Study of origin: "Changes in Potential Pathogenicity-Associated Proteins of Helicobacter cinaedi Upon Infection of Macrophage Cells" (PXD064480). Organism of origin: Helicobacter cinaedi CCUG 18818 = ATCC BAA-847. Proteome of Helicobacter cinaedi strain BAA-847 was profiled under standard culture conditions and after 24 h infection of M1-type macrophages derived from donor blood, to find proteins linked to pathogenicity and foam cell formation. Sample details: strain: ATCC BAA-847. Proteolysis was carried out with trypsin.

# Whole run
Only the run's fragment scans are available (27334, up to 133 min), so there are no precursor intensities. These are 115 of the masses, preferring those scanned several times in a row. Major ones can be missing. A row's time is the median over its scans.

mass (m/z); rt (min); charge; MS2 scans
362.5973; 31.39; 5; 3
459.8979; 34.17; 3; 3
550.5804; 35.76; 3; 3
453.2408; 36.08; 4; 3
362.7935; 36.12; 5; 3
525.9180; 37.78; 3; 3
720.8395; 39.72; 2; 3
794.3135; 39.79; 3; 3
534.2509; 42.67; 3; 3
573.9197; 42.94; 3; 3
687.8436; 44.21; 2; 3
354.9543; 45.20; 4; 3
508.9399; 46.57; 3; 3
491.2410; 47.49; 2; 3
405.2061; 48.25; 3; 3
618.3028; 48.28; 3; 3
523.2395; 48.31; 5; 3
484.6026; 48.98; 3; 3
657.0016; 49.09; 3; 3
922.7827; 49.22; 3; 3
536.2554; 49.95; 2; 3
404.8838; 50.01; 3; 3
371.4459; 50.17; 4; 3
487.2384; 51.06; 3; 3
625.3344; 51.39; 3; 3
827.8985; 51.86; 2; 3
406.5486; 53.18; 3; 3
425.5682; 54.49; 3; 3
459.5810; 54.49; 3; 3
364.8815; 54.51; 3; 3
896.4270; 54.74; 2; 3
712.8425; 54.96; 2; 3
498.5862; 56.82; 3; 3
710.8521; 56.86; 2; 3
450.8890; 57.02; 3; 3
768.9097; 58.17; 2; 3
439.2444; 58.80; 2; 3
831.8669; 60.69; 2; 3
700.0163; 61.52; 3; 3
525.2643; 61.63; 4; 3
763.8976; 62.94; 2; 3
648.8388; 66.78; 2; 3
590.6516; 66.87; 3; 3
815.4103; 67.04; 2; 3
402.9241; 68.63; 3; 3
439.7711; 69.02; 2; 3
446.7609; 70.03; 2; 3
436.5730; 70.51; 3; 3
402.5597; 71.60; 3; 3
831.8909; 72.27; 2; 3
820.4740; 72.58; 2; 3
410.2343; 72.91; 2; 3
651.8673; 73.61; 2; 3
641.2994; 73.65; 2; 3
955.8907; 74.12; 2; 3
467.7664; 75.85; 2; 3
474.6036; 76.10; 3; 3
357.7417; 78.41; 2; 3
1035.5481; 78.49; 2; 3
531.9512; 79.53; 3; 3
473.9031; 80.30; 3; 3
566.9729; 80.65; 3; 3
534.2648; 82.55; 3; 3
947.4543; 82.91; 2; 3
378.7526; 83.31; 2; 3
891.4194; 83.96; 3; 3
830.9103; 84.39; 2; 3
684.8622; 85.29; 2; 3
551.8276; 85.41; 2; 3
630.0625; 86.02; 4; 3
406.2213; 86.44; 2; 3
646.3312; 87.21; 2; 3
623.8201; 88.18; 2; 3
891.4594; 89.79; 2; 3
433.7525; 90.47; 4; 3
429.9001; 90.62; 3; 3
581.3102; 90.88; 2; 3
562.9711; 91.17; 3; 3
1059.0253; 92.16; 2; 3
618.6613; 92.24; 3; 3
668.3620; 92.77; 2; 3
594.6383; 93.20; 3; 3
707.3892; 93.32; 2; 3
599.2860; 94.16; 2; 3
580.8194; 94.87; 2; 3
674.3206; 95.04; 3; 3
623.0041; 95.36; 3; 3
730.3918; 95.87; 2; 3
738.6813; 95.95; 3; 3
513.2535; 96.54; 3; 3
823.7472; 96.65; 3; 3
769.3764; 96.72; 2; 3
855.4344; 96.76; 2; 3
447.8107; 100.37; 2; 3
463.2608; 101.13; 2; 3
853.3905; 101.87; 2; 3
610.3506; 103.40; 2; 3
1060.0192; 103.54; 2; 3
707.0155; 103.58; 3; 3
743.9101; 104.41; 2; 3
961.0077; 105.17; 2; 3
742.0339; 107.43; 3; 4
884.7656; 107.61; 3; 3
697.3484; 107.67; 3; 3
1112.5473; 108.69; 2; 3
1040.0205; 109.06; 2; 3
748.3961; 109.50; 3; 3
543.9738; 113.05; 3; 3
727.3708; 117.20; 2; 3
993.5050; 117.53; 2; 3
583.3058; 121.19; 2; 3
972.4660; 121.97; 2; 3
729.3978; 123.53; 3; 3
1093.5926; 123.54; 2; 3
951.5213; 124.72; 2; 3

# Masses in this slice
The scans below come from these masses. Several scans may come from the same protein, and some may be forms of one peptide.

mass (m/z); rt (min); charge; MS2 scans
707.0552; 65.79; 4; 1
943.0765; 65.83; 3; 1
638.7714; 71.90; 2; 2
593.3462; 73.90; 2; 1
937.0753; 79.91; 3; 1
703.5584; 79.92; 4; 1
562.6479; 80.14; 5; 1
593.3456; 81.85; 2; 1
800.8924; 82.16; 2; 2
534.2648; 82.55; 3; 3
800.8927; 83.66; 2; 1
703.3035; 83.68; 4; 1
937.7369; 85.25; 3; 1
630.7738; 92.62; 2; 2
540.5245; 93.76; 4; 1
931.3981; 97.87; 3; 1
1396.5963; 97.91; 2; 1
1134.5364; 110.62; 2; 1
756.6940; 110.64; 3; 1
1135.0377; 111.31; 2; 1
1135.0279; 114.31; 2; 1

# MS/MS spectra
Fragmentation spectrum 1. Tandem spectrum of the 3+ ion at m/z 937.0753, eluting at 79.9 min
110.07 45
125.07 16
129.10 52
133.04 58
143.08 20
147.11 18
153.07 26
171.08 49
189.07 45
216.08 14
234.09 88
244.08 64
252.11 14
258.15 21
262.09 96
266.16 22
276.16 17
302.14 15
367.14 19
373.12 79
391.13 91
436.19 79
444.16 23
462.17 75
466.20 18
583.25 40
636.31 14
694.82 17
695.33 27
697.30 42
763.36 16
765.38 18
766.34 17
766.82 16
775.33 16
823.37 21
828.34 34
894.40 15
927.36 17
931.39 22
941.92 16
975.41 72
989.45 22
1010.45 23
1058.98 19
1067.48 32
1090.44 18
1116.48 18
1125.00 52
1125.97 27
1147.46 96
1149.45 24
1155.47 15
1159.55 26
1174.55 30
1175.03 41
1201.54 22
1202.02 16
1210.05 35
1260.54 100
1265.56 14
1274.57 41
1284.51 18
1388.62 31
Peaks accounted for: 147.11 [y1 +K], 276.16 [y2 +E], 436.19 [y3 +C[+57.0215]], 583.25 [y4 +F], 697.30 [y5 +N], 828.34 [y6 +M], 975.41 [y7 +F], 1090.44 [y8 +D], 1147.46 [y9 +G], 1260.54 [y10 +L], 1388.62 [y11 +K], 694.82 [y11²⁺], 763.36 [y12²⁺ +H], 941.92 [y15²⁺ +VEE], 1010.45 [y16²⁺ +H], 1067.48 [y17²⁺ +N], 1125.00 [y18²⁺ +D], 1174.55 [y19²⁺ +V], 1210.05 [y20²⁺ +A], 1274.57 [y21²⁺ +E], 262.09 [b2 +C[+57.0215]T], 391.13 [b3 +E], 462.17 [b4 +A], 927.36 [b8], 1155.47 [b10 +VE], 1284.51 [b11 +E], 775.33 [b13²⁺ +HK], 129.10 [y1-H2O], 258.15 [y2-H2O], 1058.98 [y17-NH3²⁺], 1116.48 [y18-NH3²⁺], 1201.54 [y20-NH3²⁺], 1265.56 [y21-H2O²⁺], 244.08 [b2-H2O], 373.12 [b3-H2O], 444.16 [b4-H2O], 766.34 [b13-H2O²⁺], 766.82 [b13-NH3²⁺], 823.37 [b14-NH3²⁺], 133.04 [a1], 234.09 [a2], 931.39 [precursor-NH3³⁺], 252.11 [int(NH)], 266.16 [int(HK)], 302.14 [int(TEA)], 367.14 [int(DNH)], 466.20 [int(VDNH)], 110.07 [imm. H], 695.33 [y11²⁺ isotope]
Assignment: C[+57.0215]TEAVDNHVEEHKLGDFMNFC[+57.0215]EK, probability 0.99
Source protein: DUF6815 domain-containing protein (HCBAA847_0066, A0AAI8MKN8)

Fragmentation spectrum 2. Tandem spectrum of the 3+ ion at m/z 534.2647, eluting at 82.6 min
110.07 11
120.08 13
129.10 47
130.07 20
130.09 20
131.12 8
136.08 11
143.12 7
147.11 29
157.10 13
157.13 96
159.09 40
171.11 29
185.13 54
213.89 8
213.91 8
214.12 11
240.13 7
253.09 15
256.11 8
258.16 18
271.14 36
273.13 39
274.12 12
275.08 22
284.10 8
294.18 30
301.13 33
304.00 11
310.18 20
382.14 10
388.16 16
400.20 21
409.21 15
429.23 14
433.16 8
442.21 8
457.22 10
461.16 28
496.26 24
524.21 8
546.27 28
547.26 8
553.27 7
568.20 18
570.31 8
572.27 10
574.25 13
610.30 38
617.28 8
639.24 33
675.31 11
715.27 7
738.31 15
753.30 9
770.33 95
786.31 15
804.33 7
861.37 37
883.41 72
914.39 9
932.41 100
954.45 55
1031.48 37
Peaks accounted for: 147.11 [y1 +K], 294.18 [y2 +F], 409.21 [y3 +D], 546.27 [y4 +H], 675.31 [y5 +E], 861.37 [y7 +GE], 932.41 [y8 +A], 1031.48 [y9 +V], 171.11 [b2 +IG], 570.31 [b5 +VNW], 129.10 [y1-H2O], 130.09 [y1-NH3], 914.39 [y8-H2O], 553.27 [b5-NH3], 143.12 [a2], 271.14 [int(GVN)], 382.14 [int(EHD)], 400.20 [int(VNW)], 457.22 [int(GVNW)], 110.07 [imm. H], 120.08 [imm. F], 159.09 [imm. W]
Assignment: IGVNWVAGEEHDFK, probability 0.99
Source protein: DUF6815 domain-containing protein (HCBAA847_0066, A0AAI8MKN8)

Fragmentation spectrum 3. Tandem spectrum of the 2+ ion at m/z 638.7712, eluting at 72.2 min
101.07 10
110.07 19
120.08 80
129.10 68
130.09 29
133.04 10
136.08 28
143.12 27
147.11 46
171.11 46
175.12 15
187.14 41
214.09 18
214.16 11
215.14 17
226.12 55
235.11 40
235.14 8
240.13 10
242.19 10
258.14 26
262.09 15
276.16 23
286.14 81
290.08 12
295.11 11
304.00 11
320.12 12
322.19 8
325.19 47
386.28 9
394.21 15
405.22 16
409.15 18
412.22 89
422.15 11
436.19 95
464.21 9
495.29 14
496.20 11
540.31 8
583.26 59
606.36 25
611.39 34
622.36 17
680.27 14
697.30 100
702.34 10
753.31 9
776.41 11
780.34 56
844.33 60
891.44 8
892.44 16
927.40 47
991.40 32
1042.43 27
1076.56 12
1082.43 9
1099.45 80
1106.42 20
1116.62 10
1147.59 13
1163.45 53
Relative to scan 1, this peptide measures about 1532.68 Da lighter. The peaks in common include that scan's y1, y2, y3, y4 and y5.
Peaks accounted for: 147.11 [y1 +K], 276.16 [y2 +E], 436.19 [y3 +C[+57.0215]], 583.26 [y4 +F], 697.30 [y5 +N], 844.33 [y6 +M[+15.9949]], 991.40 [y7 +F], 496.20 [y7²⁺], 1106.42 [y8 +D], 1163.45 [y9 +G], 171.11 [b2 +LG], 286.14 [b3 +D], 129.10 [y1-H2O], 130.09 [y1-NH3], 680.27 [y5-NH3], 780.34 [y6-CH4SO], 927.40 [y7-CH4SO], 464.21 [y7-CH4SO²⁺], 1042.43 [y8-CH4SO], 1099.45 [y9-CH4SO], 143.12 [a2], 258.14 [a3], 262.09 [int(M[+15.9949]N)], 290.08 [int(C[+57.0215]E)], 295.11 [int(FM[+15.9949])], 320.12 [int(GDF)], 409.15 [int(FM[+15.9949]N)], 422.15 [int(NFC[+57.0215])], 120.08 [imm. F], 133.04 [imm. C(cam)]
Assignment: LGDFM[+15.9949]NFC[+57.0215]EK, probability 0.99
Source protein: DUF6815 domain-containing protein (HCBAA847_0066, A0AAI8MKN8)

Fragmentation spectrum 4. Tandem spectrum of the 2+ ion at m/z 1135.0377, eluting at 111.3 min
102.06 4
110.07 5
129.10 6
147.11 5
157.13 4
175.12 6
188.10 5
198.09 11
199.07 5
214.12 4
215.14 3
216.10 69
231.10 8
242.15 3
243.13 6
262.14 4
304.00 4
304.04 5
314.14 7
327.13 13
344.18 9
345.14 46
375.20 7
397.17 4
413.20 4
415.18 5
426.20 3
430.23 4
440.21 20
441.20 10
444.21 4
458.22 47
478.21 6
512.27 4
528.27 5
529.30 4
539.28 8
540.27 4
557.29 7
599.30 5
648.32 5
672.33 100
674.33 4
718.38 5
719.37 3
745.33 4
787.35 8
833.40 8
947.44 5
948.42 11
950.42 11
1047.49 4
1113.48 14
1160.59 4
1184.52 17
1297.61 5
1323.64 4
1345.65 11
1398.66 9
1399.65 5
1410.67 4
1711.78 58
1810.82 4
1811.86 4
Peaks accounted for: 175.12 [y1 +R], 375.20 [y3 +AE], 672.33 [y6 +PAE], 787.35 [y7 +D], 950.42 [y8 +Y], 1113.48 [y9 +Y], 1184.52 [y10 +A], 1297.61 [y11 +L], 1398.66 [y12 +T], 1711.78 [y15 +PTD], 216.10 [b2 +NT], 345.14 [b3 +E], 458.22 [b4 +L], 557.29 [b5 +V], 198.09 [b2-H2O], 199.07 [b2-NH3], 327.13 [b3-H2O], 440.21 [b4-H2O], 441.20 [b4-NH3], 539.28 [b5-H2O], 540.27 [b5-NH3], 188.10 [a2], 430.23 [a4], 529.30 [a5], 215.14 [int(TL)], 231.10 [int(TE)], 243.13 [int(EL)], 314.14 [int(PTD)], 344.18 [int(TEL)], 413.20 [int(VPTD)], 415.18 [int(PTDT)], 528.27 [int(PTDTL)], 599.30 [int(PTDTLA)], 102.06 [imm. E]
Assignment: NTELVPTDTLAYYDPAEAER with an M+1 precursor, probability 0.99
Source protein: DUF6815 domain-containing protein (HCBAA847_0066, A0AAI8MKN8)

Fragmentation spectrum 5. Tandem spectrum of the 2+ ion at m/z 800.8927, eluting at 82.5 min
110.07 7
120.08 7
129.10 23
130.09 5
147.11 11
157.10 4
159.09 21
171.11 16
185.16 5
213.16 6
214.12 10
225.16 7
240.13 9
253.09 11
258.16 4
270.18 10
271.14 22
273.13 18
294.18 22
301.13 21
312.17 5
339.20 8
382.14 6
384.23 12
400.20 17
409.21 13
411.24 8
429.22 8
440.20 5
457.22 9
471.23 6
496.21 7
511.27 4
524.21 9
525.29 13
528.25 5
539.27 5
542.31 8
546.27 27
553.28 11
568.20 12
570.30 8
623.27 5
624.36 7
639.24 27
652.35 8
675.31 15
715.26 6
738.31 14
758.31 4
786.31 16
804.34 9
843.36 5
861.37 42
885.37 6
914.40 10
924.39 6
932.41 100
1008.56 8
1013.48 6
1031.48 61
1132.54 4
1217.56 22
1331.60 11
The same neutral mass as scan 2, at another charge and at about the same time. The peaks in common include that scan's y1, y2, y3, y4, y5, y7, y8 and y9.
Peaks accounted for: 147.11 [y1 +K], 294.18 [y2 +F], 409.21 [y3 +D], 546.27 [y4 +H], 675.31 [y5 +E], 861.37 [y7 +GE], 932.41 [y8 +A], 1031.48 [y9 +V], 1217.56 [y10 +W], 1331.60 [y11 +N], 171.11 [b2 +IG], 270.18 [b3 +V], 384.23 [b4 +N], 570.30 [b5 +W], 129.10 [y1-H2O], 130.09 [y1-NH3], 528.25 [y4-H2O], 843.36 [y7-H2O], 914.40 [y8-H2O], 553.28 [b5-NH3], 652.35 [b6-NH3], 542.31 [a5], 157.10 [int(GV)], 214.12 [int(VN)], 253.09 [int(HD)], 271.14 [int(GVN)], 273.13 [int(NW-CO)], 301.13 [int(NW)], 382.14 [int(EHD)], 400.20 [int(VNW)], 457.22 [int(GVNW)], 471.23 [int(NWVA)], 110.07 [imm. H], 120.08 [imm. F], 159.09 [imm. W]
Assignment: IGVNWVAGEEHDFK, probability 0.99
Source protein: DUF6815 domain-containing protein (HCBAA847_0066, A0AAI8MKN8)

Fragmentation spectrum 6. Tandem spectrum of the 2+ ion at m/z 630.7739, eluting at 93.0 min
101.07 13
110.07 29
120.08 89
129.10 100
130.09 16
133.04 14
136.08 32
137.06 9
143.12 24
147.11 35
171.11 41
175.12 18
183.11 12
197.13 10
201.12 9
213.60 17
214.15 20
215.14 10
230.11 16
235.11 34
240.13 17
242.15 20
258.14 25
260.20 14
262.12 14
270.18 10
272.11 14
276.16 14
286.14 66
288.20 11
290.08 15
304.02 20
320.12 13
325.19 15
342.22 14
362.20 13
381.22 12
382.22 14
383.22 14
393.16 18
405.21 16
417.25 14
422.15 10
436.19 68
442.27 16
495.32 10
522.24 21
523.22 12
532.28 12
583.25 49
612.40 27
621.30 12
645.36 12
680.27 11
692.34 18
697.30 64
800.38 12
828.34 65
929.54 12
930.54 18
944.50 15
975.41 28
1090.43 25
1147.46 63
Compared with scan 3, the neutral mass is about 15.99 Da lighter. The peaks in common include that scan's b2, b3, y1, y2, y3, y4 and y5. Shifted by that mass: scan 3's y6 to 828.34, y7 to 975.41, y8 to 1090.43, y9 to 1147.46.
Peaks accounted for: 147.11 [y1 +K], 276.16 [y2 +E], 436.19 [y3 +C[+57.0215]], 583.25 [y4 +F], 697.30 [y5 +N], 828.34 [y6 +M], 975.41 [y7 +F], 1090.43 [y8 +D], 1147.46 [y9 +G], 171.11 [b2 +LG], 286.14 [b3 +D], 129.10 [y1-H2O], 130.09 [y1-NH3], 680.27 [y5-NH3], 143.12 [a2], 258.14 [a3], 262.12 [int(NF)], 290.08 [int(C[+57.0215]E)], 320.12 [int(GDF)], 393.16 [int(FMN)], 120.08 [imm. F], 133.04 [imm. C(cam)]
Assignment: LGDFMNFC[+57.0215]EK, probability 0.99
Source protein: DUF6815 domain-containing protein (HCBAA847_0066, A0AAI8MKN8)

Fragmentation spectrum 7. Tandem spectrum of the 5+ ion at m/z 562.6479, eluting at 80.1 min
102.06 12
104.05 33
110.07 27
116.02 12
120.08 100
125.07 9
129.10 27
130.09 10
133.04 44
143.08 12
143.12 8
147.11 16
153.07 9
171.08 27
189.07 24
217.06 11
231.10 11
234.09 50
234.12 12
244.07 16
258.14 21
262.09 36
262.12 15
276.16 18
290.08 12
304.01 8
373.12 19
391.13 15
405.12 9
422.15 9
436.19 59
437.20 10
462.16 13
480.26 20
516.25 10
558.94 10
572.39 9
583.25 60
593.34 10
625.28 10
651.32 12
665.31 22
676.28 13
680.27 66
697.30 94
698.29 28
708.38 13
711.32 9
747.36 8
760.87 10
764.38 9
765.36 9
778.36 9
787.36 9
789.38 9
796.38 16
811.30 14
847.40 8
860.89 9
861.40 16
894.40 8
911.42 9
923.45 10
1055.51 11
The same neutral mass as scan 1, in a different charge state and at about the same time. Shared peaks include scan 1's b2, b3, b4, y1, y2, y3, y4 and y5.
Peaks accounted for: 147.11 [y1 +K], 276.16 [y2 +E], 436.19 [y3 +C[+57.0215]], 583.25 [y4 +F], 697.30 [y5 +N], 262.09 [b2 +C[+57.0215]T], 391.13 [b3 +E], 462.16 [b4 +A], 129.10 [y1-H2O], 130.09 [y1-NH3], 258.14 [y2-H2O], 680.27 [y5-NH3], 244.07 [b2-H2O], 373.12 [b3-H2O], 133.04 [a1], 234.09 [a2], 231.10 [int(TE)], 234.12 [int(NF-CO)], 262.12 [int(NF)], 290.08 [int(C[+57.0215]E)], 422.15 [int(NFC[+57.0215])], 102.06 [imm. E], 104.05 [imm. M], 110.07 [imm. H], 120.08 [imm. F]
Assignment: C[+57.0215]TEAVDNHVEEHKLGDFMNFC[+57.0215]EK, probability 0.90
Source protein: DUF6815 domain-containing protein (HCBAA847_0066, A0AAI8MKN8)

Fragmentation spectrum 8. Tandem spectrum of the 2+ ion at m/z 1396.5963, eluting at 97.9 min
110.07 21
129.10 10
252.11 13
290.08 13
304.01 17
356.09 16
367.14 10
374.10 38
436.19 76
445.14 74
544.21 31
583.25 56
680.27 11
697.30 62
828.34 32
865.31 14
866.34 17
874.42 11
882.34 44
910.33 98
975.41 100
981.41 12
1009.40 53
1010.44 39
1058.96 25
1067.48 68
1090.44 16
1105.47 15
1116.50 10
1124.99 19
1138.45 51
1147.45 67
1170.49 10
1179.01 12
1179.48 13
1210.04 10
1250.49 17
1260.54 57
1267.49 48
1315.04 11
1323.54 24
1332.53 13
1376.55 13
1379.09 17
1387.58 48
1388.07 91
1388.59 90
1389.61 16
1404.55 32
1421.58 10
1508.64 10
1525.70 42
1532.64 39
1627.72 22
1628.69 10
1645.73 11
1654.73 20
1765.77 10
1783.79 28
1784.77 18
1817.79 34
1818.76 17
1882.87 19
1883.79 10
Against scan 7, this peptide measures about 17.03 Da lighter. The peaks in common include that scan's y3, y4 and y5. Moved by the same mass: that scan's b3 to 374.10, b4 to 445.14.
Peaks accounted for: 436.19 [y3 +C[+57.0215]EK], 583.25 [y4 +F], 697.30 [y5 +N], 828.34 [y6 +M], 975.41 [y7 +F], 1090.44 [y8 +D], 1147.45 [y9 +G], 1260.54 [y10 +L], 1525.70 [y12 +HK], 1654.73 [y13 +E], 1783.79 [y14 +E], 1067.48 [y17²⁺ +NHV], 1124.99 [y18²⁺ +D], 1210.04 [y20²⁺ +AV], 374.10 [b3 +C[+39.9949]TE], 445.14 [b4 +A], 544.21 [b5 +V], 910.33 [b8 +DNH], 1009.40 [b9 +V], 1138.45 [b10 +E], 1267.49 [b11 +E], 1404.55 [b12 +H], 1532.64 [b13 +K], 1645.73 [b14 +L], 1817.79 [b16 +GD], 1105.47 [b19²⁺ +FMN], 1179.01 [b20²⁺ +F], 1323.54 [b22²⁺ +C[+57.0215]E], 129.10 [y1-H2O], 680.27 [y5-NH3], 1765.77 [y14-H2O], 1058.96 [y17-NH3²⁺], 356.09 [b3-H2O], 1627.72 [b14-H2O], 1628.69 [b14-NH3], 1170.49 [b20-NH3²⁺], 1315.04 [b22-NH3²⁺], 882.34 [a8], 981.41 [a9], 1376.55 [a12], 1387.58 [precursor-H2O²⁺], 1388.07 [precursor-NH3²⁺], 252.11 [int(NH)], 290.08 [int(C[+57.0215]E)], 367.14 [int(DNH)], 110.07 [imm. H]
Assignment: C[+39.9949]TEAVDNHVEEHKLGDFMNFC[+57.0215]EK, probability 0.70
Source protein: DUF6815 domain-containing protein (HCBAA847_0066, A0AAI8MKN8), if the peptide is right

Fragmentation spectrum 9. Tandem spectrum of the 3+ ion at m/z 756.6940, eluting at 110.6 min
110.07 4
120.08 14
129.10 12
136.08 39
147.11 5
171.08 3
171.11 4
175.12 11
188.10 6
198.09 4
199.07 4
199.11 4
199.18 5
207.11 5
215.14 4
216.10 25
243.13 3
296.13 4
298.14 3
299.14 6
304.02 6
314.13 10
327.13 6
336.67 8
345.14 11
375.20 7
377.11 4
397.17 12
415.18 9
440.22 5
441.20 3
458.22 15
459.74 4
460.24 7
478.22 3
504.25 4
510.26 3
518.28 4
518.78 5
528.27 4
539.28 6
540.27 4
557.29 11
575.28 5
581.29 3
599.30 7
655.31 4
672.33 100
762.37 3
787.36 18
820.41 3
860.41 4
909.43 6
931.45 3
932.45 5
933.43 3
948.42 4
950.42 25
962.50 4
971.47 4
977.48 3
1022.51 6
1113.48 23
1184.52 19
Peaks accounted for: 175.12 [y1 +R], 375.20 [y3 +AE], 188.10 [y3²⁺], 575.28 [y5 +AE], 672.33 [y6 +P], 336.67 [y6²⁺], 787.36 [y7 +D], 950.42 [y8 +Y], 1113.48 [y9 +Y], 1184.52 [y10 +A], 216.10 [b2 +NT], 345.14 [b3 +E], 458.22 [b4 +L], 557.29 [b5 +V], 971.47 [b9], 655.31 [y6-NH3], 198.09 [b2-H2O], 199.07 [b2-NH3], 327.13 [b3-H2O], 440.22 [b4-H2O], 441.20 [b4-NH3], 539.28 [b5-H2O], 171.11 [int(PT-CO)], 199.11 [int(PT)], 215.14 [int(TL)], 243.13 [int(EL)], 296.13 [int(PTD-H2O)], 298.14 [int(PAE)], 314.13 [int(PTD)], 415.18 [int(PTDT)], 528.27 [int(PTDTL)], 599.30 [int(PTDTLA)], 136.08 [imm. Y]
Assignment: NTELVPTDTLAYYDPAEAER, probability 0.99
Source protein: DUF6815 domain-containing protein (HCBAA847_0066, A0AAI8MKN8)

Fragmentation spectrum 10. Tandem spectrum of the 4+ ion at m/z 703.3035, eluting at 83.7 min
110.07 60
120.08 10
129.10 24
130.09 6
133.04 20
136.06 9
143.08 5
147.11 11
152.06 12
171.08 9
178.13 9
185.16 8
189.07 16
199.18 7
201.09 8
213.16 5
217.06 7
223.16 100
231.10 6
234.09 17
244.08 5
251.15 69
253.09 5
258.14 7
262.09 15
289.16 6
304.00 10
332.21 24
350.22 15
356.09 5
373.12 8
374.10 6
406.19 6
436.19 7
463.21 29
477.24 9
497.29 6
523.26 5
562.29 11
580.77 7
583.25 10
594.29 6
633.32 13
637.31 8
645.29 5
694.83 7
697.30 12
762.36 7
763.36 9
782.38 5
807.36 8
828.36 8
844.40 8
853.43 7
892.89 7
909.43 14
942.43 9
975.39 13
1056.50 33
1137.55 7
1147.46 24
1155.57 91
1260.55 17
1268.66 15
Against scan 1, the neutral mass is about 0.98 Da heavier. Shared peaks include scan 1's y3, y4, y5, y7, y9, y10, y11²⁺ and y12²⁺.
Peaks accounted for: 147.11 [y1 +K], 436.19 [y3 +C[+57.0215]E], 583.25 [y4 +F], 697.30 [y5 +N], 975.39 [y7 +FM], 1147.46 [y9 +GD], 1260.55 [y10 +L], 694.83 [y11²⁺ +K], 763.36 [y12²⁺ +H], 807.36 [y20³⁺], 262.09 [b2 +C[+57.0215]T], 129.10 [y1-H2O], 130.09 [y1-NH3], 258.14 [y2-H2O], 244.08 [b2-H2O], 373.12 [b3-H2O], 133.04 [a1], 234.09 [a2], 110.07 [imm. H], 120.08 [imm. F]
Assignment: C[+57.0215]TEAVDN[+0.9840]HVEEHKLGDFMNFC[+57.0215]EK, probability 0.75; C[+57.0215]TEAVDNHVEEHKLGDFMNFC[+57.0215]EK with an M+1 precursor, probability 0.15
The extra dalton could be deamidation or an isotope peak.
Source protein: DUF6815 domain-containing protein (HCBAA847_0066, A0AAI8MKN8)

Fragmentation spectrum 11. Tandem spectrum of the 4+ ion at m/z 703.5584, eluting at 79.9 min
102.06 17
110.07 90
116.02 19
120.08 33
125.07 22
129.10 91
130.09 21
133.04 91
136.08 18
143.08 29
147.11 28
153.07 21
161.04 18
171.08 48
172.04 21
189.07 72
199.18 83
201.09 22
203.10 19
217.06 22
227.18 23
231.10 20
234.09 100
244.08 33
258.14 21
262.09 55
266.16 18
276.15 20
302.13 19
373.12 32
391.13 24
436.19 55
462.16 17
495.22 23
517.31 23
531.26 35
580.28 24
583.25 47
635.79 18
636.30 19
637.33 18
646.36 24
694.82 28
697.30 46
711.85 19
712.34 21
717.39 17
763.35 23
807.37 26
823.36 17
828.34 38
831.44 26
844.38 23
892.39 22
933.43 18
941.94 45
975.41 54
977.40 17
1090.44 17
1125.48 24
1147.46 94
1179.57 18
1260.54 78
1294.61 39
Peaks accounted for: 147.11 [y1 +K], 276.15 [y2 +E], 436.19 [y3 +C[+57.0215]], 583.25 [y4 +F], 697.30 [y5 +N], 828.34 [y6 +M], 975.41 [y7 +F], 1090.44 [y8 +D], 1147.46 [y9 +G], 1260.54 [y10 +L], 694.82 [y11²⁺ +K], 763.35 [y12²⁺ +H], 892.39 [y14²⁺ +EE], 262.09 [b2 +C[+57.0215]T], 391.13 [b3 +E], 462.16 [b4 +A], 129.10 [y1-H2O], 130.09 [y1-NH3], 258.14 [y2-H2O], 244.08 [b2-H2O], 373.12 [b3-H2O], 823.36 [b14-NH3²⁺], 133.04 [a1], 234.09 [a2], 201.09 [int(EA)], 203.10 [int(TE-CO)], 231.10 [int(TE)], 266.16 [int(HK)], 302.13 [int(TEA)], 495.22 [int(HVEE)], 102.06 [imm. E], 110.07 [imm. H], 120.08 [imm. F]
Assignment: C[+57.0215]TEAVDNHVEEHKLGDFMNFC[+57.0215]EK with an M+2 precursor, probability 0.95
Source protein: DUF6815 domain-containing protein (HCBAA847_0066, A0AAI8MKN8)

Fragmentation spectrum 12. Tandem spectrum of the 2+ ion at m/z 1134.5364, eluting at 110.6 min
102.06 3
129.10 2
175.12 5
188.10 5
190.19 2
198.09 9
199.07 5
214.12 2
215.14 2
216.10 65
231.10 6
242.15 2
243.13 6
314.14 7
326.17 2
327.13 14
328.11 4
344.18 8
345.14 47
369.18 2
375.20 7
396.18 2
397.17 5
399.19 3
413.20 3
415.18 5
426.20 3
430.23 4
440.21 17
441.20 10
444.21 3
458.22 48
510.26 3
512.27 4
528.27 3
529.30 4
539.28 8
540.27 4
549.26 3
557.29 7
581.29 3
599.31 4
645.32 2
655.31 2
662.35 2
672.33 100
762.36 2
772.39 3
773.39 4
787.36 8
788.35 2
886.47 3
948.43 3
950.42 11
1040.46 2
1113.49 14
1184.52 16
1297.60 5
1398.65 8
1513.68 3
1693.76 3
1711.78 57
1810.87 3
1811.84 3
The same neutral mass as scan 9, in a different charge state and at about the same time. Recurring here: scan 9's b5, y1, y3, y6, y7, y8, y9 and y10.
Peaks accounted for: 175.12 [y1 +R], 375.20 [y3 +AE], 672.33 [y6 +PAE], 787.36 [y7 +D], 950.42 [y8 +Y], 1113.49 [y9 +Y], 1184.52 [y10 +A], 1297.60 [y11 +L], 1398.65 [y12 +T], 1513.68 [y13 +D], 1711.78 [y15 +PT], 216.10 [b2 +NT], 345.14 [b3 +E], 458.22 [b4 +L], 557.29 [b5 +V], 655.31 [y6-NH3], 1693.76 [y15-H2O], 198.09 [b2-H2O], 199.07 [b2-NH3], 327.13 [b3-H2O], 328.11 [b3-NH3], 440.21 [b4-H2O], 441.20 [b4-NH3], 539.28 [b5-H2O], 188.10 [a2], 430.23 [a4], 215.14 [int(TL)], 231.10 [int(TE)], 243.13 [int(EL)], 314.14 [int(PTD)], 326.17 [int(TEL-H2O)], 344.18 [int(TEL)], 369.18 [int(PAEA)], 413.20 [int(VPTD)], 415.18 [int(PTDT)], 528.27 [int(PTDTL)], 599.31 [int(PTDTLA)], 102.06 [imm. E]
Assignment: NTELVPTDTLAYYDPAEAER, probability 0.99
Source protein: DUF6815 domain-containing protein (HCBAA847_0066, A0AAI8MKN8)

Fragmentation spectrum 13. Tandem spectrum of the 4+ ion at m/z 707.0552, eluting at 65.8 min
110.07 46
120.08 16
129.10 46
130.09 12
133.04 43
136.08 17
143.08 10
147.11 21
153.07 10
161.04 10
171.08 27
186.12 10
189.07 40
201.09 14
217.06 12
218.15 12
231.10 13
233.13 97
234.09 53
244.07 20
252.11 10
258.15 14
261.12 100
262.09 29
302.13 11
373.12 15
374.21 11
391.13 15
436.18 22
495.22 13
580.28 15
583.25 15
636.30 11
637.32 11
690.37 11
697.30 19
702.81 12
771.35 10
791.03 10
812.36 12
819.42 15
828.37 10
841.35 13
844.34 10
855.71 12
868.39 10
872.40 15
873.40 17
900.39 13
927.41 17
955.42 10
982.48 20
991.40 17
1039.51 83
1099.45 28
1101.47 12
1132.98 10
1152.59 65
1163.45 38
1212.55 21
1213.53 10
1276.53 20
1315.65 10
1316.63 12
Against scan 1, this peptide measures about 15.99 Da heavier. Shared peaks include that scan's b2, b3, y1, y3, y4 and y5. Moved by the same mass, divided by the ion's charge: that scan's y6 to 844.34, y7 to 991.40, y9 to 1163.45, y10 to 1276.53, y11²⁺ to 702.81.
Peaks accounted for: 147.11 [y1 +K], 436.18 [y3 +C[+57.0215]E], 583.25 [y4 +F], 697.30 [y5 +N], 844.34 [y6 +M[+15.9949]], 991.40 [y7 +F], 1163.45 [y9 +GD], 1276.53 [y10 +L], 702.81 [y11²⁺ +K], 771.35 [y12²⁺ +H], 900.39 [y14²⁺ +EE], 1132.98 [y18²⁺], 812.36 [y20³⁺ +AV], 262.09 [b2 +C[+57.0215]T], 391.13 [b3 +E], 129.10 [y1-H2O], 130.09 [y1-NH3], 258.15 [y2-H2O], 1099.45 [y9-CH4SO], 868.39 [y14-CH4SO²⁺], 244.07 [b2-H2O], 373.12 [b3-H2O], 133.04 [a1], 234.09 [a2], 302.13 [int(TEA)], 110.07 [imm. H], 120.08 [imm. F]
Assignment: C[+57.0215]TEAVDNHVEEHKLGDFM[+15.9949]NFC[+57.0215]EK, probability 0.99
Source protein: DUF6815 domain-containing protein (HCBAA847_0066, A0AAI8MKN8)

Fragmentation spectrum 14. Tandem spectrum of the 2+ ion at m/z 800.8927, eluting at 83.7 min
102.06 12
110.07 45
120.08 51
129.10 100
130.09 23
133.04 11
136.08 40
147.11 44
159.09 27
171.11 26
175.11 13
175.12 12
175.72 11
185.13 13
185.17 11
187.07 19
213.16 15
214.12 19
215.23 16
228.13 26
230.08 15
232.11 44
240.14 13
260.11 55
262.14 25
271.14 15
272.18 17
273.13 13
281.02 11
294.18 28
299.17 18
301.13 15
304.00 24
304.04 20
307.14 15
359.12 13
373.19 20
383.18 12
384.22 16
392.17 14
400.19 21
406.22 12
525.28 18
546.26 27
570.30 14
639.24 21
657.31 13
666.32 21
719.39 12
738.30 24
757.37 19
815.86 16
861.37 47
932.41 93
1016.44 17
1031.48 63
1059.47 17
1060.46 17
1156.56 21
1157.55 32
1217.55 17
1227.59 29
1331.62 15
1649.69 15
The same precursor as scan 5. Recurring here: scan 5's b5, y1, y2, y4, y7, y8, y9 and y10.
Peaks accounted for: 147.11 [y1 +K], 294.18 [y2 +F], 546.26 [y4 +HD], 861.37 [y7 +GEE], 932.41 [y8 +A], 1031.48 [y9 +V], 1217.55 [y10 +W], 171.11 [b2 +IG], 384.22 [b4 +VN], 570.30 [b5 +W], 129.10 [y1-H2O], 130.09 [y1-NH3], 657.31 [y5-H2O], 228.13 [int(VAG)], 271.14 [int(GVN)], 102.06 [imm. E], 110.07 [imm. H], 120.08 [imm. F], 159.09 [imm. W]
Assignment: IGVNWVAGEEHDFK, probability 0.99
Source protein: DUF6815 domain-containing protein (HCBAA847_0066, A0AAI8MKN8)

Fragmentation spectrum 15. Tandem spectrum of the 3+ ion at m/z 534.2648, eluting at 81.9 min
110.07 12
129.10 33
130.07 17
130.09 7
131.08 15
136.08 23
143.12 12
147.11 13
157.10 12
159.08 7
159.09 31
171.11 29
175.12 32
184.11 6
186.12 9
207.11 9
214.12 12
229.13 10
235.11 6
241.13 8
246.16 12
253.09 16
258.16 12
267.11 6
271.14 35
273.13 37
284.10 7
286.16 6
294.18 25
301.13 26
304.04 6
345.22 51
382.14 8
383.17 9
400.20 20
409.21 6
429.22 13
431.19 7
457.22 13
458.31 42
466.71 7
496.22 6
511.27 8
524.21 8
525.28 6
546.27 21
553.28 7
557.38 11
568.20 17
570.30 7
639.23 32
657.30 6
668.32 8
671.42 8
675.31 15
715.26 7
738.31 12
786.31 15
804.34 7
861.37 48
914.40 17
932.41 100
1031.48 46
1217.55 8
The same precursor as scan 2. Shared peaks include that scan's y1, y2, y3, y4, y5, y7, y8 and y9.
Peaks accounted for: 147.11 [y1 +K], 294.18 [y2 +F], 409.21 [y3 +D], 546.27 [y4 +H], 675.31 [y5 +E], 861.37 [y7 +GE], 431.19 [y7²⁺], 932.41 [y8 +A], 466.71 [y8²⁺], 1031.48 [y9 +V], 1217.55 [y10 +W], 171.11 [b2 +IG], 570.30 [b5 +VNW], 129.10 [y1-H2O], 130.09 [y1-NH3], 657.30 [y5-H2O], 914.40 [y8-H2O], 553.28 [b5-NH3], 143.12 [a2], 271.14 [int(GVN)], 382.14 [int(EHD)], 400.20 [int(VNW)], 457.22 [int(GVNW)], 110.07 [imm. H], 159.09 [imm. W]
Assignment: IGVNWVAGEEHDFK, probability 0.99
Source protein: DUF6815 domain-containing protein (HCBAA847_0066, A0AAI8MKN8)
Likely interfering peptide: SAIFHENDKSAYVNVLVAR, 4+, precursor 534.03. Ions: 159.08 [b2], 175.12 [y1], 246.16 [y2], 345.22 [y3], 458.31 [y4], 557.38 [y5], 671.42 [y6]

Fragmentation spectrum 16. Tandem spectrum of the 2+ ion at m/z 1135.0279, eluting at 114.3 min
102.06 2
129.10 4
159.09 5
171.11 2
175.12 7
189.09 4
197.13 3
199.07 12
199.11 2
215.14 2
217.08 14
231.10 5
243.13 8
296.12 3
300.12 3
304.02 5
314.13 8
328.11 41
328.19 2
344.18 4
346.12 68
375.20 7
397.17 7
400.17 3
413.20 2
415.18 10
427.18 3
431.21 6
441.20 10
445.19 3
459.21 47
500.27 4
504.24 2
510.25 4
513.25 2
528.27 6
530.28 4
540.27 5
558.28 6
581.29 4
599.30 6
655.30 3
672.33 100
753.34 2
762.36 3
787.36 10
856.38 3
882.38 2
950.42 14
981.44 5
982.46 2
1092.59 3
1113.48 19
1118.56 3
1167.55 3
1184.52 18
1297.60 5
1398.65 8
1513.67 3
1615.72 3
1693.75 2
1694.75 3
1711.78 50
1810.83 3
Relative to scan 9, the neutral mass is about 0.98 Da heavier. Shared peaks include scan 9's y1, y3, y6, y7, y8, y9 and y10. Shifted by that mass: that scan's b2 to 217.08, b3 to 346.12, b4 to 459.21, b5 to 558.28.
Peaks accounted for: 175.12 [y1 +R], 375.20 [y3 +AE], 504.24 [y4 +E], 672.33 [y6 +PA], 787.36 [y7 +D], 950.42 [y8 +Y], 1113.48 [y9 +Y], 1184.52 [y10 +A], 1297.60 [y11 +L], 1398.65 [y12 +T], 1513.67 [y13 +D], 1711.78 [y15 +PT], 856.38 [y15²⁺], 1810.83 [y16 +V], 217.08 [b2 +N[+0.9840]T], 346.12 [b3 +E], 459.21 [b4 +L], 558.28 [b5 +V], 655.30 [y6-NH3], 1693.75 [y15-H2O], 199.07 [b2-H2O], 328.11 [b3-H2O], 441.20 [b4-H2O], 540.27 [b5-H2O], 189.09 [a2], 431.21 [a4], 530.28 [a5], 171.11 [int(PT-CO)], 197.13 [int(VP)], 199.11 [int(PT)], 215.14 [int(TL)], 231.10 [int(TE)], 243.13 [int(EL)], 296.12 [int(PTD-H2O)], 314.13 [int(PTD)], 344.18 [int(TEL)], 413.20 [int(VPTD)], 415.18 [int(PTDT)], 528.27 [int(PTDTL)], 599.30 [int(PTDTLA)], 102.06 [imm. E], 1694.75 [y15-H2O isotope]
Assignment: N[+0.9840]TELVPTDTLAYYDPAEAER, probability 0.98
Source protein: DUF6815 domain-containing protein (HCBAA847_0066, A0AAI8MKN8)

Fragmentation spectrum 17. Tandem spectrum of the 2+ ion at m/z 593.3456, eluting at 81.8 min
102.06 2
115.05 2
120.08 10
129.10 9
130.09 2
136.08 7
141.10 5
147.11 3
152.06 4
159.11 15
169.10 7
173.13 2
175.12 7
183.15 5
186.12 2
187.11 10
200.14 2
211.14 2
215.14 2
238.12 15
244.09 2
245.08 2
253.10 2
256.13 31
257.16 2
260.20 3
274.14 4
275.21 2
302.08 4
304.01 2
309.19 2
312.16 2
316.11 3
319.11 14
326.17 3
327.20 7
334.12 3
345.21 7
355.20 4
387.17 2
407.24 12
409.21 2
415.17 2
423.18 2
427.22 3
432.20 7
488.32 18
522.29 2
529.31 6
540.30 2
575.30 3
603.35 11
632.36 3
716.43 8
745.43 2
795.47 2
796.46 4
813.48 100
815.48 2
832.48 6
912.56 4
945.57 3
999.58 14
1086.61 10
Peaks accounted for: 175.12 [y1 +R], 488.32 [y4 +TIV], 603.35 [y5 +D], 716.43 [y6 +L], 813.48 [y7 +P], 407.24 [y7²⁺], 912.56 [y8 +V], 999.58 [y9 +S], 1086.61 [y10 +S], 187.11 [b2 +VS], 274.14 [b3 +S], 257.16 [y2-NH3], 795.47 [y7-H2O], 796.46 [y7-NH3], 169.10 [b2-H2O], 256.13 [b3-H2O], 355.20 [b4-H2O], 159.11 [a2], 183.15 [int(PL-CO)], 211.14 [int(PL)], 215.14 [int(TI)], 326.17 [int(PLD)], 540.30 [int(PLDTI)]
Assignment: VSSVPLDTIVR, probability 0.99
Source protein: DUF6815 domain-containing protein (HCBAA847_0066, A0AAI8MKN8)

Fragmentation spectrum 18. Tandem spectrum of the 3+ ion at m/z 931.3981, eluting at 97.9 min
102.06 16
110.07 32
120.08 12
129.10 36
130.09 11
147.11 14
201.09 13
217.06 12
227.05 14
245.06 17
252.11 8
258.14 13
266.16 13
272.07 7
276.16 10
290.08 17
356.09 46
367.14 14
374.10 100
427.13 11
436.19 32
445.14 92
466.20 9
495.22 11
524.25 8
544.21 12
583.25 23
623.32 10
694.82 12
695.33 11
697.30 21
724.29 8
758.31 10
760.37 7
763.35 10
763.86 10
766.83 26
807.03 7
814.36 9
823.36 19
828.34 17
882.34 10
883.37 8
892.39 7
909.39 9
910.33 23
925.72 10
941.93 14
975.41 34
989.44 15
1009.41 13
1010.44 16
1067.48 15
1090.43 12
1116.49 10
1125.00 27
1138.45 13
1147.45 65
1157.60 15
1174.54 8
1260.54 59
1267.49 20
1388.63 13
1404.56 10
Compared with scan 7, this peptide measures about 17.03 Da lighter. Recurring here: that scan's y1, y2, y3, y4 and y5. Moved by the same mass: scan 7's b2 to 245.06, b3 to 374.10, b4 to 445.14.
Peaks accounted for: 147.11 [y1 +K], 276.16 [y2 +E], 436.19 [y3 +C[+57.0215]], 583.25 [y4 +F], 697.30 [y5 +N], 828.34 [y6 +M], 975.41 [y7 +F], 1090.43 [y8 +D], 1147.45 [y9 +G], 1260.54 [y10 +L], 1388.63 [y11 +K], 694.82 [y11²⁺], 763.35 [y12²⁺ +H], 892.39 [y14²⁺ +EE], 941.93 [y15²⁺ +V], 1067.48 [y17²⁺ +NH], 1125.00 [y18²⁺ +D], 1174.54 [y19²⁺ +V], 807.03 [y20³⁺ +A], 245.06 [b2 +C[+39.9949]T], 374.10 [b3 +E], 445.14 [b4 +A], 544.21 [b5 +V], 910.33 [b8 +DNH], 1009.41 [b9 +V], 1138.45 [b10 +E], 1267.49 [b11 +E], 1404.56 [b12 +H], 766.83 [b13²⁺ +K], 823.36 [b14²⁺ +L], 909.39 [b16²⁺ +GD], 129.10 [y1-H2O], 130.09 [y1-NH3], 258.14 [y2-H2O], 1116.49 [y18-NH3²⁺], 227.05 [b2-H2O], 356.09 [b3-H2O], 427.13 [b4-H2O], 758.31 [b13-NH3²⁺], 814.36 [b14-H2O²⁺], 217.06 [a2], 882.34 [a8], 925.72 [precursor-NH3³⁺], 201.09 [int(EA)], 252.11 [int(NH)], 266.16 [int(HK)], 272.07 [int(C[+57.0215]E-H2O)], 290.08 [int(C[+57.0215]E)], 367.14 [int(DNH)], 466.20 [int(VDNH)], 495.22 [int(HVEE)], 524.25 [int(EEHK)], 102.06 [imm. E], 110.07 [imm. H], 120.08 [imm. F]
Assignment: C[+39.9949]TEAVDNHVEEHKLGDFMNFC[+57.0215]EK, probability 0.75
Source protein: DUF6815 domain-containing protein (HCBAA847_0066, A0AAI8MKN8), if the peptide is right

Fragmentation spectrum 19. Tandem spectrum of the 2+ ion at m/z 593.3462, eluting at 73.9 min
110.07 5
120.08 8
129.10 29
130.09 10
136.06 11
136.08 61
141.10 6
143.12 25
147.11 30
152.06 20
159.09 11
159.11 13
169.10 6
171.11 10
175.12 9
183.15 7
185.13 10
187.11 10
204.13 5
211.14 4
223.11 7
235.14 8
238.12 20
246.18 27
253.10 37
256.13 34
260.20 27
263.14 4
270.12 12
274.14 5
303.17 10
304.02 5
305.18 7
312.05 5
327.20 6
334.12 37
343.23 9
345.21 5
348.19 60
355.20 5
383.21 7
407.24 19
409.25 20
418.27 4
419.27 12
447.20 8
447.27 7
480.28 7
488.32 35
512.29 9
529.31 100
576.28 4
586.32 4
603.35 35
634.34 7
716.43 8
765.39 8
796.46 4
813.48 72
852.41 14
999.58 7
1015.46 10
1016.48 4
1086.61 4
The same precursor as scan 17, but 8 min earlier. The peaks in common include scan 17's y1, y4, y5, y6, y7, y7²⁺, y9 and y10.
Peaks accounted for: 175.12 [y1 +R], 488.32 [y4 +TIV], 603.35 [y5 +D], 716.43 [y6 +L], 813.48 [y7 +P], 407.24 [y7²⁺], 999.58 [y9 +SV], 1086.61 [y10 +S], 187.11 [b2 +VS], 274.14 [b3 +S], 586.32 [y5-NH3], 796.46 [y7-NH3], 169.10 [b2-H2O], 256.13 [b3-H2O], 355.20 [b4-H2O], 159.11 [a2]
Assignment: VSSVPLDTIVR, probability 0.99
Source protein: DUF6815 domain-containing protein (HCBAA847_0066, A0AAI8MKN8)

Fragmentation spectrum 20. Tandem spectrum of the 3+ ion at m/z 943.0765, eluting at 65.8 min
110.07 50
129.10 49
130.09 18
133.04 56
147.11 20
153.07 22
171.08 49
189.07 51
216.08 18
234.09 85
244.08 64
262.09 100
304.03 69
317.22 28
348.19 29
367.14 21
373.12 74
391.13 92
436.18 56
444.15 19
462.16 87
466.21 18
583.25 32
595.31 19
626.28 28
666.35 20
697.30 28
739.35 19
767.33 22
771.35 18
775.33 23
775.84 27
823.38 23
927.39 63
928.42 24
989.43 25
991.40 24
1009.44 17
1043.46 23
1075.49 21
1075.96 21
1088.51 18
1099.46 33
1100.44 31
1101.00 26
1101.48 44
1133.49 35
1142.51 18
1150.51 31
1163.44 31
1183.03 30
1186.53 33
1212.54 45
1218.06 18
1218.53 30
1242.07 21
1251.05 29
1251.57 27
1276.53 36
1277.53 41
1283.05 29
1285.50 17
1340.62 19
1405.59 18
Peaks accounted for: 147.11 [y1 +K], 436.18 [y3 +C[+57.0215]E], 583.25 [y4 +F], 697.30 [y5 +N], 991.40 [y7 +FM[+15.9949]], 1163.44 [y9 +GD], 1276.53 [y10 +L], 771.35 [y12²⁺ +HK], 1075.96 [y17²⁺], 1133.49 [y18²⁺ +D], 1183.03 [y19²⁺ +V], 1218.53 [y20²⁺ +A], 1283.05 [y21²⁺ +E], 262.09 [b2 +C[+57.0215]T], 391.13 [b3 +E], 462.16 [b4 +A], 1285.50 [b11], 775.84 [b13²⁺ +HK], 129.10 [y1-H2O], 130.09 [y1-NH3], 1099.46 [y9-CH4SO], 1212.54 [y10-CH4SO], 1009.44 [y16-H2O²⁺], 1101.48 [y18-CH4SO²⁺], 1186.53 [y20-CH4SO²⁺], 1251.05 [y21-CH4SO²⁺], 244.08 [b2-H2O], 373.12 [b3-H2O], 444.15 [b4-H2O], 767.33 [b13-NH3²⁺], 823.38 [b14-H2O²⁺], 133.04 [a1], 234.09 [a2], 110.07 [imm. H], 1277.53 [y10 isotope]
Assignment: C[+57.0215]TEAVDN[+0.9840]HVEEHKLGDFM[+15.9949]NFC[+57.0215]EK with an M+1 precursor, probability 0.90
Source protein: DUF6815 domain-containing protein (HCBAA847_0066, A0AAI8MKN8)

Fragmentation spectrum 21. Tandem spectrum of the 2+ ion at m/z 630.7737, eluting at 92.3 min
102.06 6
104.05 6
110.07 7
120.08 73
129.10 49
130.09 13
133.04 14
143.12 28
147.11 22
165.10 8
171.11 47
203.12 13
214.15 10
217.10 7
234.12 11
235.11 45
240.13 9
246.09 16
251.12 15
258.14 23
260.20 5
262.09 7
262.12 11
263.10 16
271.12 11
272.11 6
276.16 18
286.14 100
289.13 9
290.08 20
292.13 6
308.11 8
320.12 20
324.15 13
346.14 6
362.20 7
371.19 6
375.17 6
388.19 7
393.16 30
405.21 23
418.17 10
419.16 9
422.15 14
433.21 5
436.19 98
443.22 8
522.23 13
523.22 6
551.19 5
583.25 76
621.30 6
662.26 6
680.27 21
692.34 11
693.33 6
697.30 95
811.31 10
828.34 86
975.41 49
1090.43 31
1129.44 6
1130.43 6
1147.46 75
Same precursor as scan 6. Shared peaks include scan 6's y2, y3, y4, y5, y6, y7, y8 and y9.
Peaks accounted for: 147.11 [y1 +K], 276.16 [y2 +E], 436.19 [y3 +C[+57.0215]], 583.25 [y4 +F], 697.30 [y5 +N], 828.34 [y6 +M], 975.41 [y7 +F], 1090.43 [y8 +D], 1147.46 [y9 +G], 171.11 [b2 +LG], 286.14 [b3 +D], 433.21 [b4 +F], 129.10 [y1-H2O], 130.09 [y1-NH3], 418.17 [y3-H2O], 419.16 [y3-NH3], 680.27 [y5-NH3], 811.31 [y6-NH3], 1129.44 [y9-H2O], 1130.43 [y9-NH3], 143.12 [a2], 258.14 [a3], 405.21 [a4], 234.12 [int(NF-CO)], 235.11 [int(DF-CO)], 246.09 [int(MN)], 262.09 [int(C[+57.0215]E-CO)], 262.12 [int(NF)], 263.10 [int(DF)], 290.08 [int(C[+57.0215]E)], 308.11 [int(FC[+57.0215])], 320.12 [int(GDF)], 393.16 [int(FMN)], 422.15 [int(NFC[+57.0215])], 551.19 [int(NFC[+57.0215]E)], 102.06 [imm. E], 104.05 [imm. M], 120.08 [imm. F], 133.04 [imm. C(cam)]
Assignment: LGDFMNFC[+57.0215]EK, probability 0.99
Source protein: DUF6815 domain-containing protein (HCBAA847_0066, A0AAI8MKN8)

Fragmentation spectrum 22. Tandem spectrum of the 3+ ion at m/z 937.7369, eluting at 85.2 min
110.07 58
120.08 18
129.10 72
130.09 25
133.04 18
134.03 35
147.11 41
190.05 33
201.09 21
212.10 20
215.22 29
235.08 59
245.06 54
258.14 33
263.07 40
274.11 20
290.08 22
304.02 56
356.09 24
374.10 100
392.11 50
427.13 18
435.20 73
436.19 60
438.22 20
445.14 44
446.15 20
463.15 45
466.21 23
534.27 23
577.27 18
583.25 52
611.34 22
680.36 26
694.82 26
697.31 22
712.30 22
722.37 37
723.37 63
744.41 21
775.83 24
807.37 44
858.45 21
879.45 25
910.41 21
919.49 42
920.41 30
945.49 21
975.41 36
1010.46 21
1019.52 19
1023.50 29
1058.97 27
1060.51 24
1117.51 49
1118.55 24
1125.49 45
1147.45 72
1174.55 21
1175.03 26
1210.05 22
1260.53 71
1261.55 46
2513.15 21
Peaks accounted for: 147.11 [y1 +K], 436.19 [y3 +C[+57.0215]E], 583.25 [y4 +F], 697.31 [y5 +N], 975.41 [y7 +FM], 1147.45 [y9 +GD], 1260.53 [y10 +L], 694.82 [y11²⁺ +K], 1010.46 [y16²⁺], 1125.49 [y18²⁺ +DN[+0.9840]], 1175.03 [y19²⁺ +V], 775.83 [b13²⁺], 129.10 [y1-H2O], 130.09 [y1-NH3], 258.14 [y2-H2O], 1058.97 [y17-H2O²⁺], 133.04 [a1], 110.07 [imm. H], 120.08 [imm. F]
Assignment: C[+57.0215]TEAVDN[+0.9840]HVEEHKLGDFMNFC[+57.0215]EK with an M+1 precursor, probability 0.90
Source protein: DUF6815 domain-containing protein (HCBAA847_0066, A0AAI8MKN8)

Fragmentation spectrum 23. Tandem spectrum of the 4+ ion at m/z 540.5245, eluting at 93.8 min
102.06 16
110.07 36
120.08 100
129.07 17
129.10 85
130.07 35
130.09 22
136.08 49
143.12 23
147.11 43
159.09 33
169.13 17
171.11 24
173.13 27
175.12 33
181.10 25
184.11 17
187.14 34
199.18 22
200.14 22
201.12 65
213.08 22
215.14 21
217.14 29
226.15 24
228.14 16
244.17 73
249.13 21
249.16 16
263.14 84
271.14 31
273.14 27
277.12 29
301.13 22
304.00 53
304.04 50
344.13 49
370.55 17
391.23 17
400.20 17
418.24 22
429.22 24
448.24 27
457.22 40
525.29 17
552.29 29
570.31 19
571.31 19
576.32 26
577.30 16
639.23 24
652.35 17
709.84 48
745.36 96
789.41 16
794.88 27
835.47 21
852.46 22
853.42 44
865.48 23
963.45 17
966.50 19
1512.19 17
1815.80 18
Peaks accounted for: 147.11 [y1 +K], 244.17 [y2 +P], 391.23 [y3 +F], 576.32 [y5 +AN], 966.50 [y8 +DFK], 552.29 [y9²⁺ +H], 709.84 [y12²⁺ +GEE], 745.36 [y13²⁺ +A], 171.11 [b2 +IG], 570.31 [b5 +VNW], 129.10 [y1-H2O], 130.09 [y1-NH3], 226.15 [y2-H2O], 652.35 [b6-NH3], 143.12 [a2], 228.14 [int(VAG)], 271.14 [int(GVN)], 400.20 [int(VNW)], 102.06 [imm. E], 110.07 [imm. H], 120.08 [imm. F], 159.09 [imm. W], 571.31 [b5 isotope]
Assignment: IGVNWVAGEEHDFKANFPK with an M+1 precursor, probability 0.99
Source protein: DUF6815 domain-containing protein (HCBAA847_0066, A0AAI8MKN8)

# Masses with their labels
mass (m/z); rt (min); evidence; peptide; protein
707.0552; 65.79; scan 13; C[+57.0215]TEAVDNHVEEHKLGDFM[+15.9949]NFC[+57.0215]EK; DUF6815 domain-containing protein (A0AAI8MKN8)
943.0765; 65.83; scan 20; C[+57.0215]TEAVDN[+0.9840]HVEEHKLGDFM[+15.9949]NFC[+57.0215]EK with an M+1 precursor; DUF6815 domain-containing protein (A0AAI8MKN8)
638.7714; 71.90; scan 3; LGDFM[+15.9949]NFC[+57.0215]EK; DUF6815 domain-containing protein (A0AAI8MKN8)
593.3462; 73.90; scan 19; VSSVPLDTIVR; DUF6815 domain-containing protein (A0AAI8MKN8)
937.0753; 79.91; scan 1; C[+57.0215]TEAVDNHVEEHKLGDFMNFC[+57.0215]EK; DUF6815 domain-containing protein (A0AAI8MKN8)
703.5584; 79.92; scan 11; C[+57.0215]TEAVDNHVEEHKLGDFMNFC[+57.0215]EK with an M+2 precursor; DUF6815 domain-containing protein (A0AAI8MKN8)
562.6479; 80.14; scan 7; C[+57.0215]TEAVDNHVEEHKLGDFMNFC[+57.0215]EK; DUF6815 domain-containing protein (A0AAI8MKN8)
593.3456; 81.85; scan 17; VSSVPLDTIVR; DUF6815 domain-containing protein (A0AAI8MKN8)
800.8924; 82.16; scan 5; IGVNWVAGEEHDFK; DUF6815 domain-containing protein (A0AAI8MKN8)
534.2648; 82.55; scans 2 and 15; IGVNWVAGEEHDFK; DUF6815 domain-containing protein (A0AAI8MKN8)
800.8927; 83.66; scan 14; IGVNWVAGEEHDFK; DUF6815 domain-containing protein (A0AAI8MKN8)
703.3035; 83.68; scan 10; C[+57.0215]TEAVDN[+0.9840]HVEEHKLGDFMNFC[+57.0215]EK (uncertain); DUF6815 domain-containing protein (A0AAI8MKN8)
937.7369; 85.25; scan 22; C[+57.0215]TEAVDN[+0.9840]HVEEHKLGDFMNFC[+57.0215]EK with an M+1 precursor; DUF6815 domain-containing protein (A0AAI8MKN8)
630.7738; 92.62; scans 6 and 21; LGDFMNFC[+57.0215]EK; DUF6815 domain-containing protein (A0AAI8MKN8)
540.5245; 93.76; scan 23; IGVNWVAGEEHDFKANFPK with an M+1 precursor; DUF6815 domain-containing protein (A0AAI8MKN8)
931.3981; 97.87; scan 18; C[+39.9949]TEAVDNHVEEHKLGDFMNFC[+57.0215]EK (uncertain); DUF6815 domain-containing protein (A0AAI8MKN8), if the peptide is right
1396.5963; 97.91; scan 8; C[+39.9949]TEAVDNHVEEHKLGDFMNFC[+57.0215]EK (uncertain); DUF6815 domain-containing protein (A0AAI8MKN8), if the peptide is right
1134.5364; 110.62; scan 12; NTELVPTDTLAYYDPAEAER; DUF6815 domain-containing protein (A0AAI8MKN8)
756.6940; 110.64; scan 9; NTELVPTDTLAYYDPAEAER; DUF6815 domain-containing protein (A0AAI8MKN8)
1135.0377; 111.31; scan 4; NTELVPTDTLAYYDPAEAER with an M+1 precursor; DUF6815 domain-containing protein (A0AAI8MKN8)
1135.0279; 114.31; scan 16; N[+0.9840]TELVPTDTLAYYDPAEAER; DUF6815 domain-containing protein (A0AAI8MKN8)

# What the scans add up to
- Scans 1, 2, 3, 4, 5, 6, 7, 9, 10, 11, 12, 13, 14, 15, 16, 17, 19, 20, 21, 22 and 23: 6 peptides of DUF6815 domain-containing protein (HCBAA847_0066, A0AAI8MKN8). These scans cover residues 120-158 and 192-225 of its 372 residues. Scans 8 and 18 may belong here too.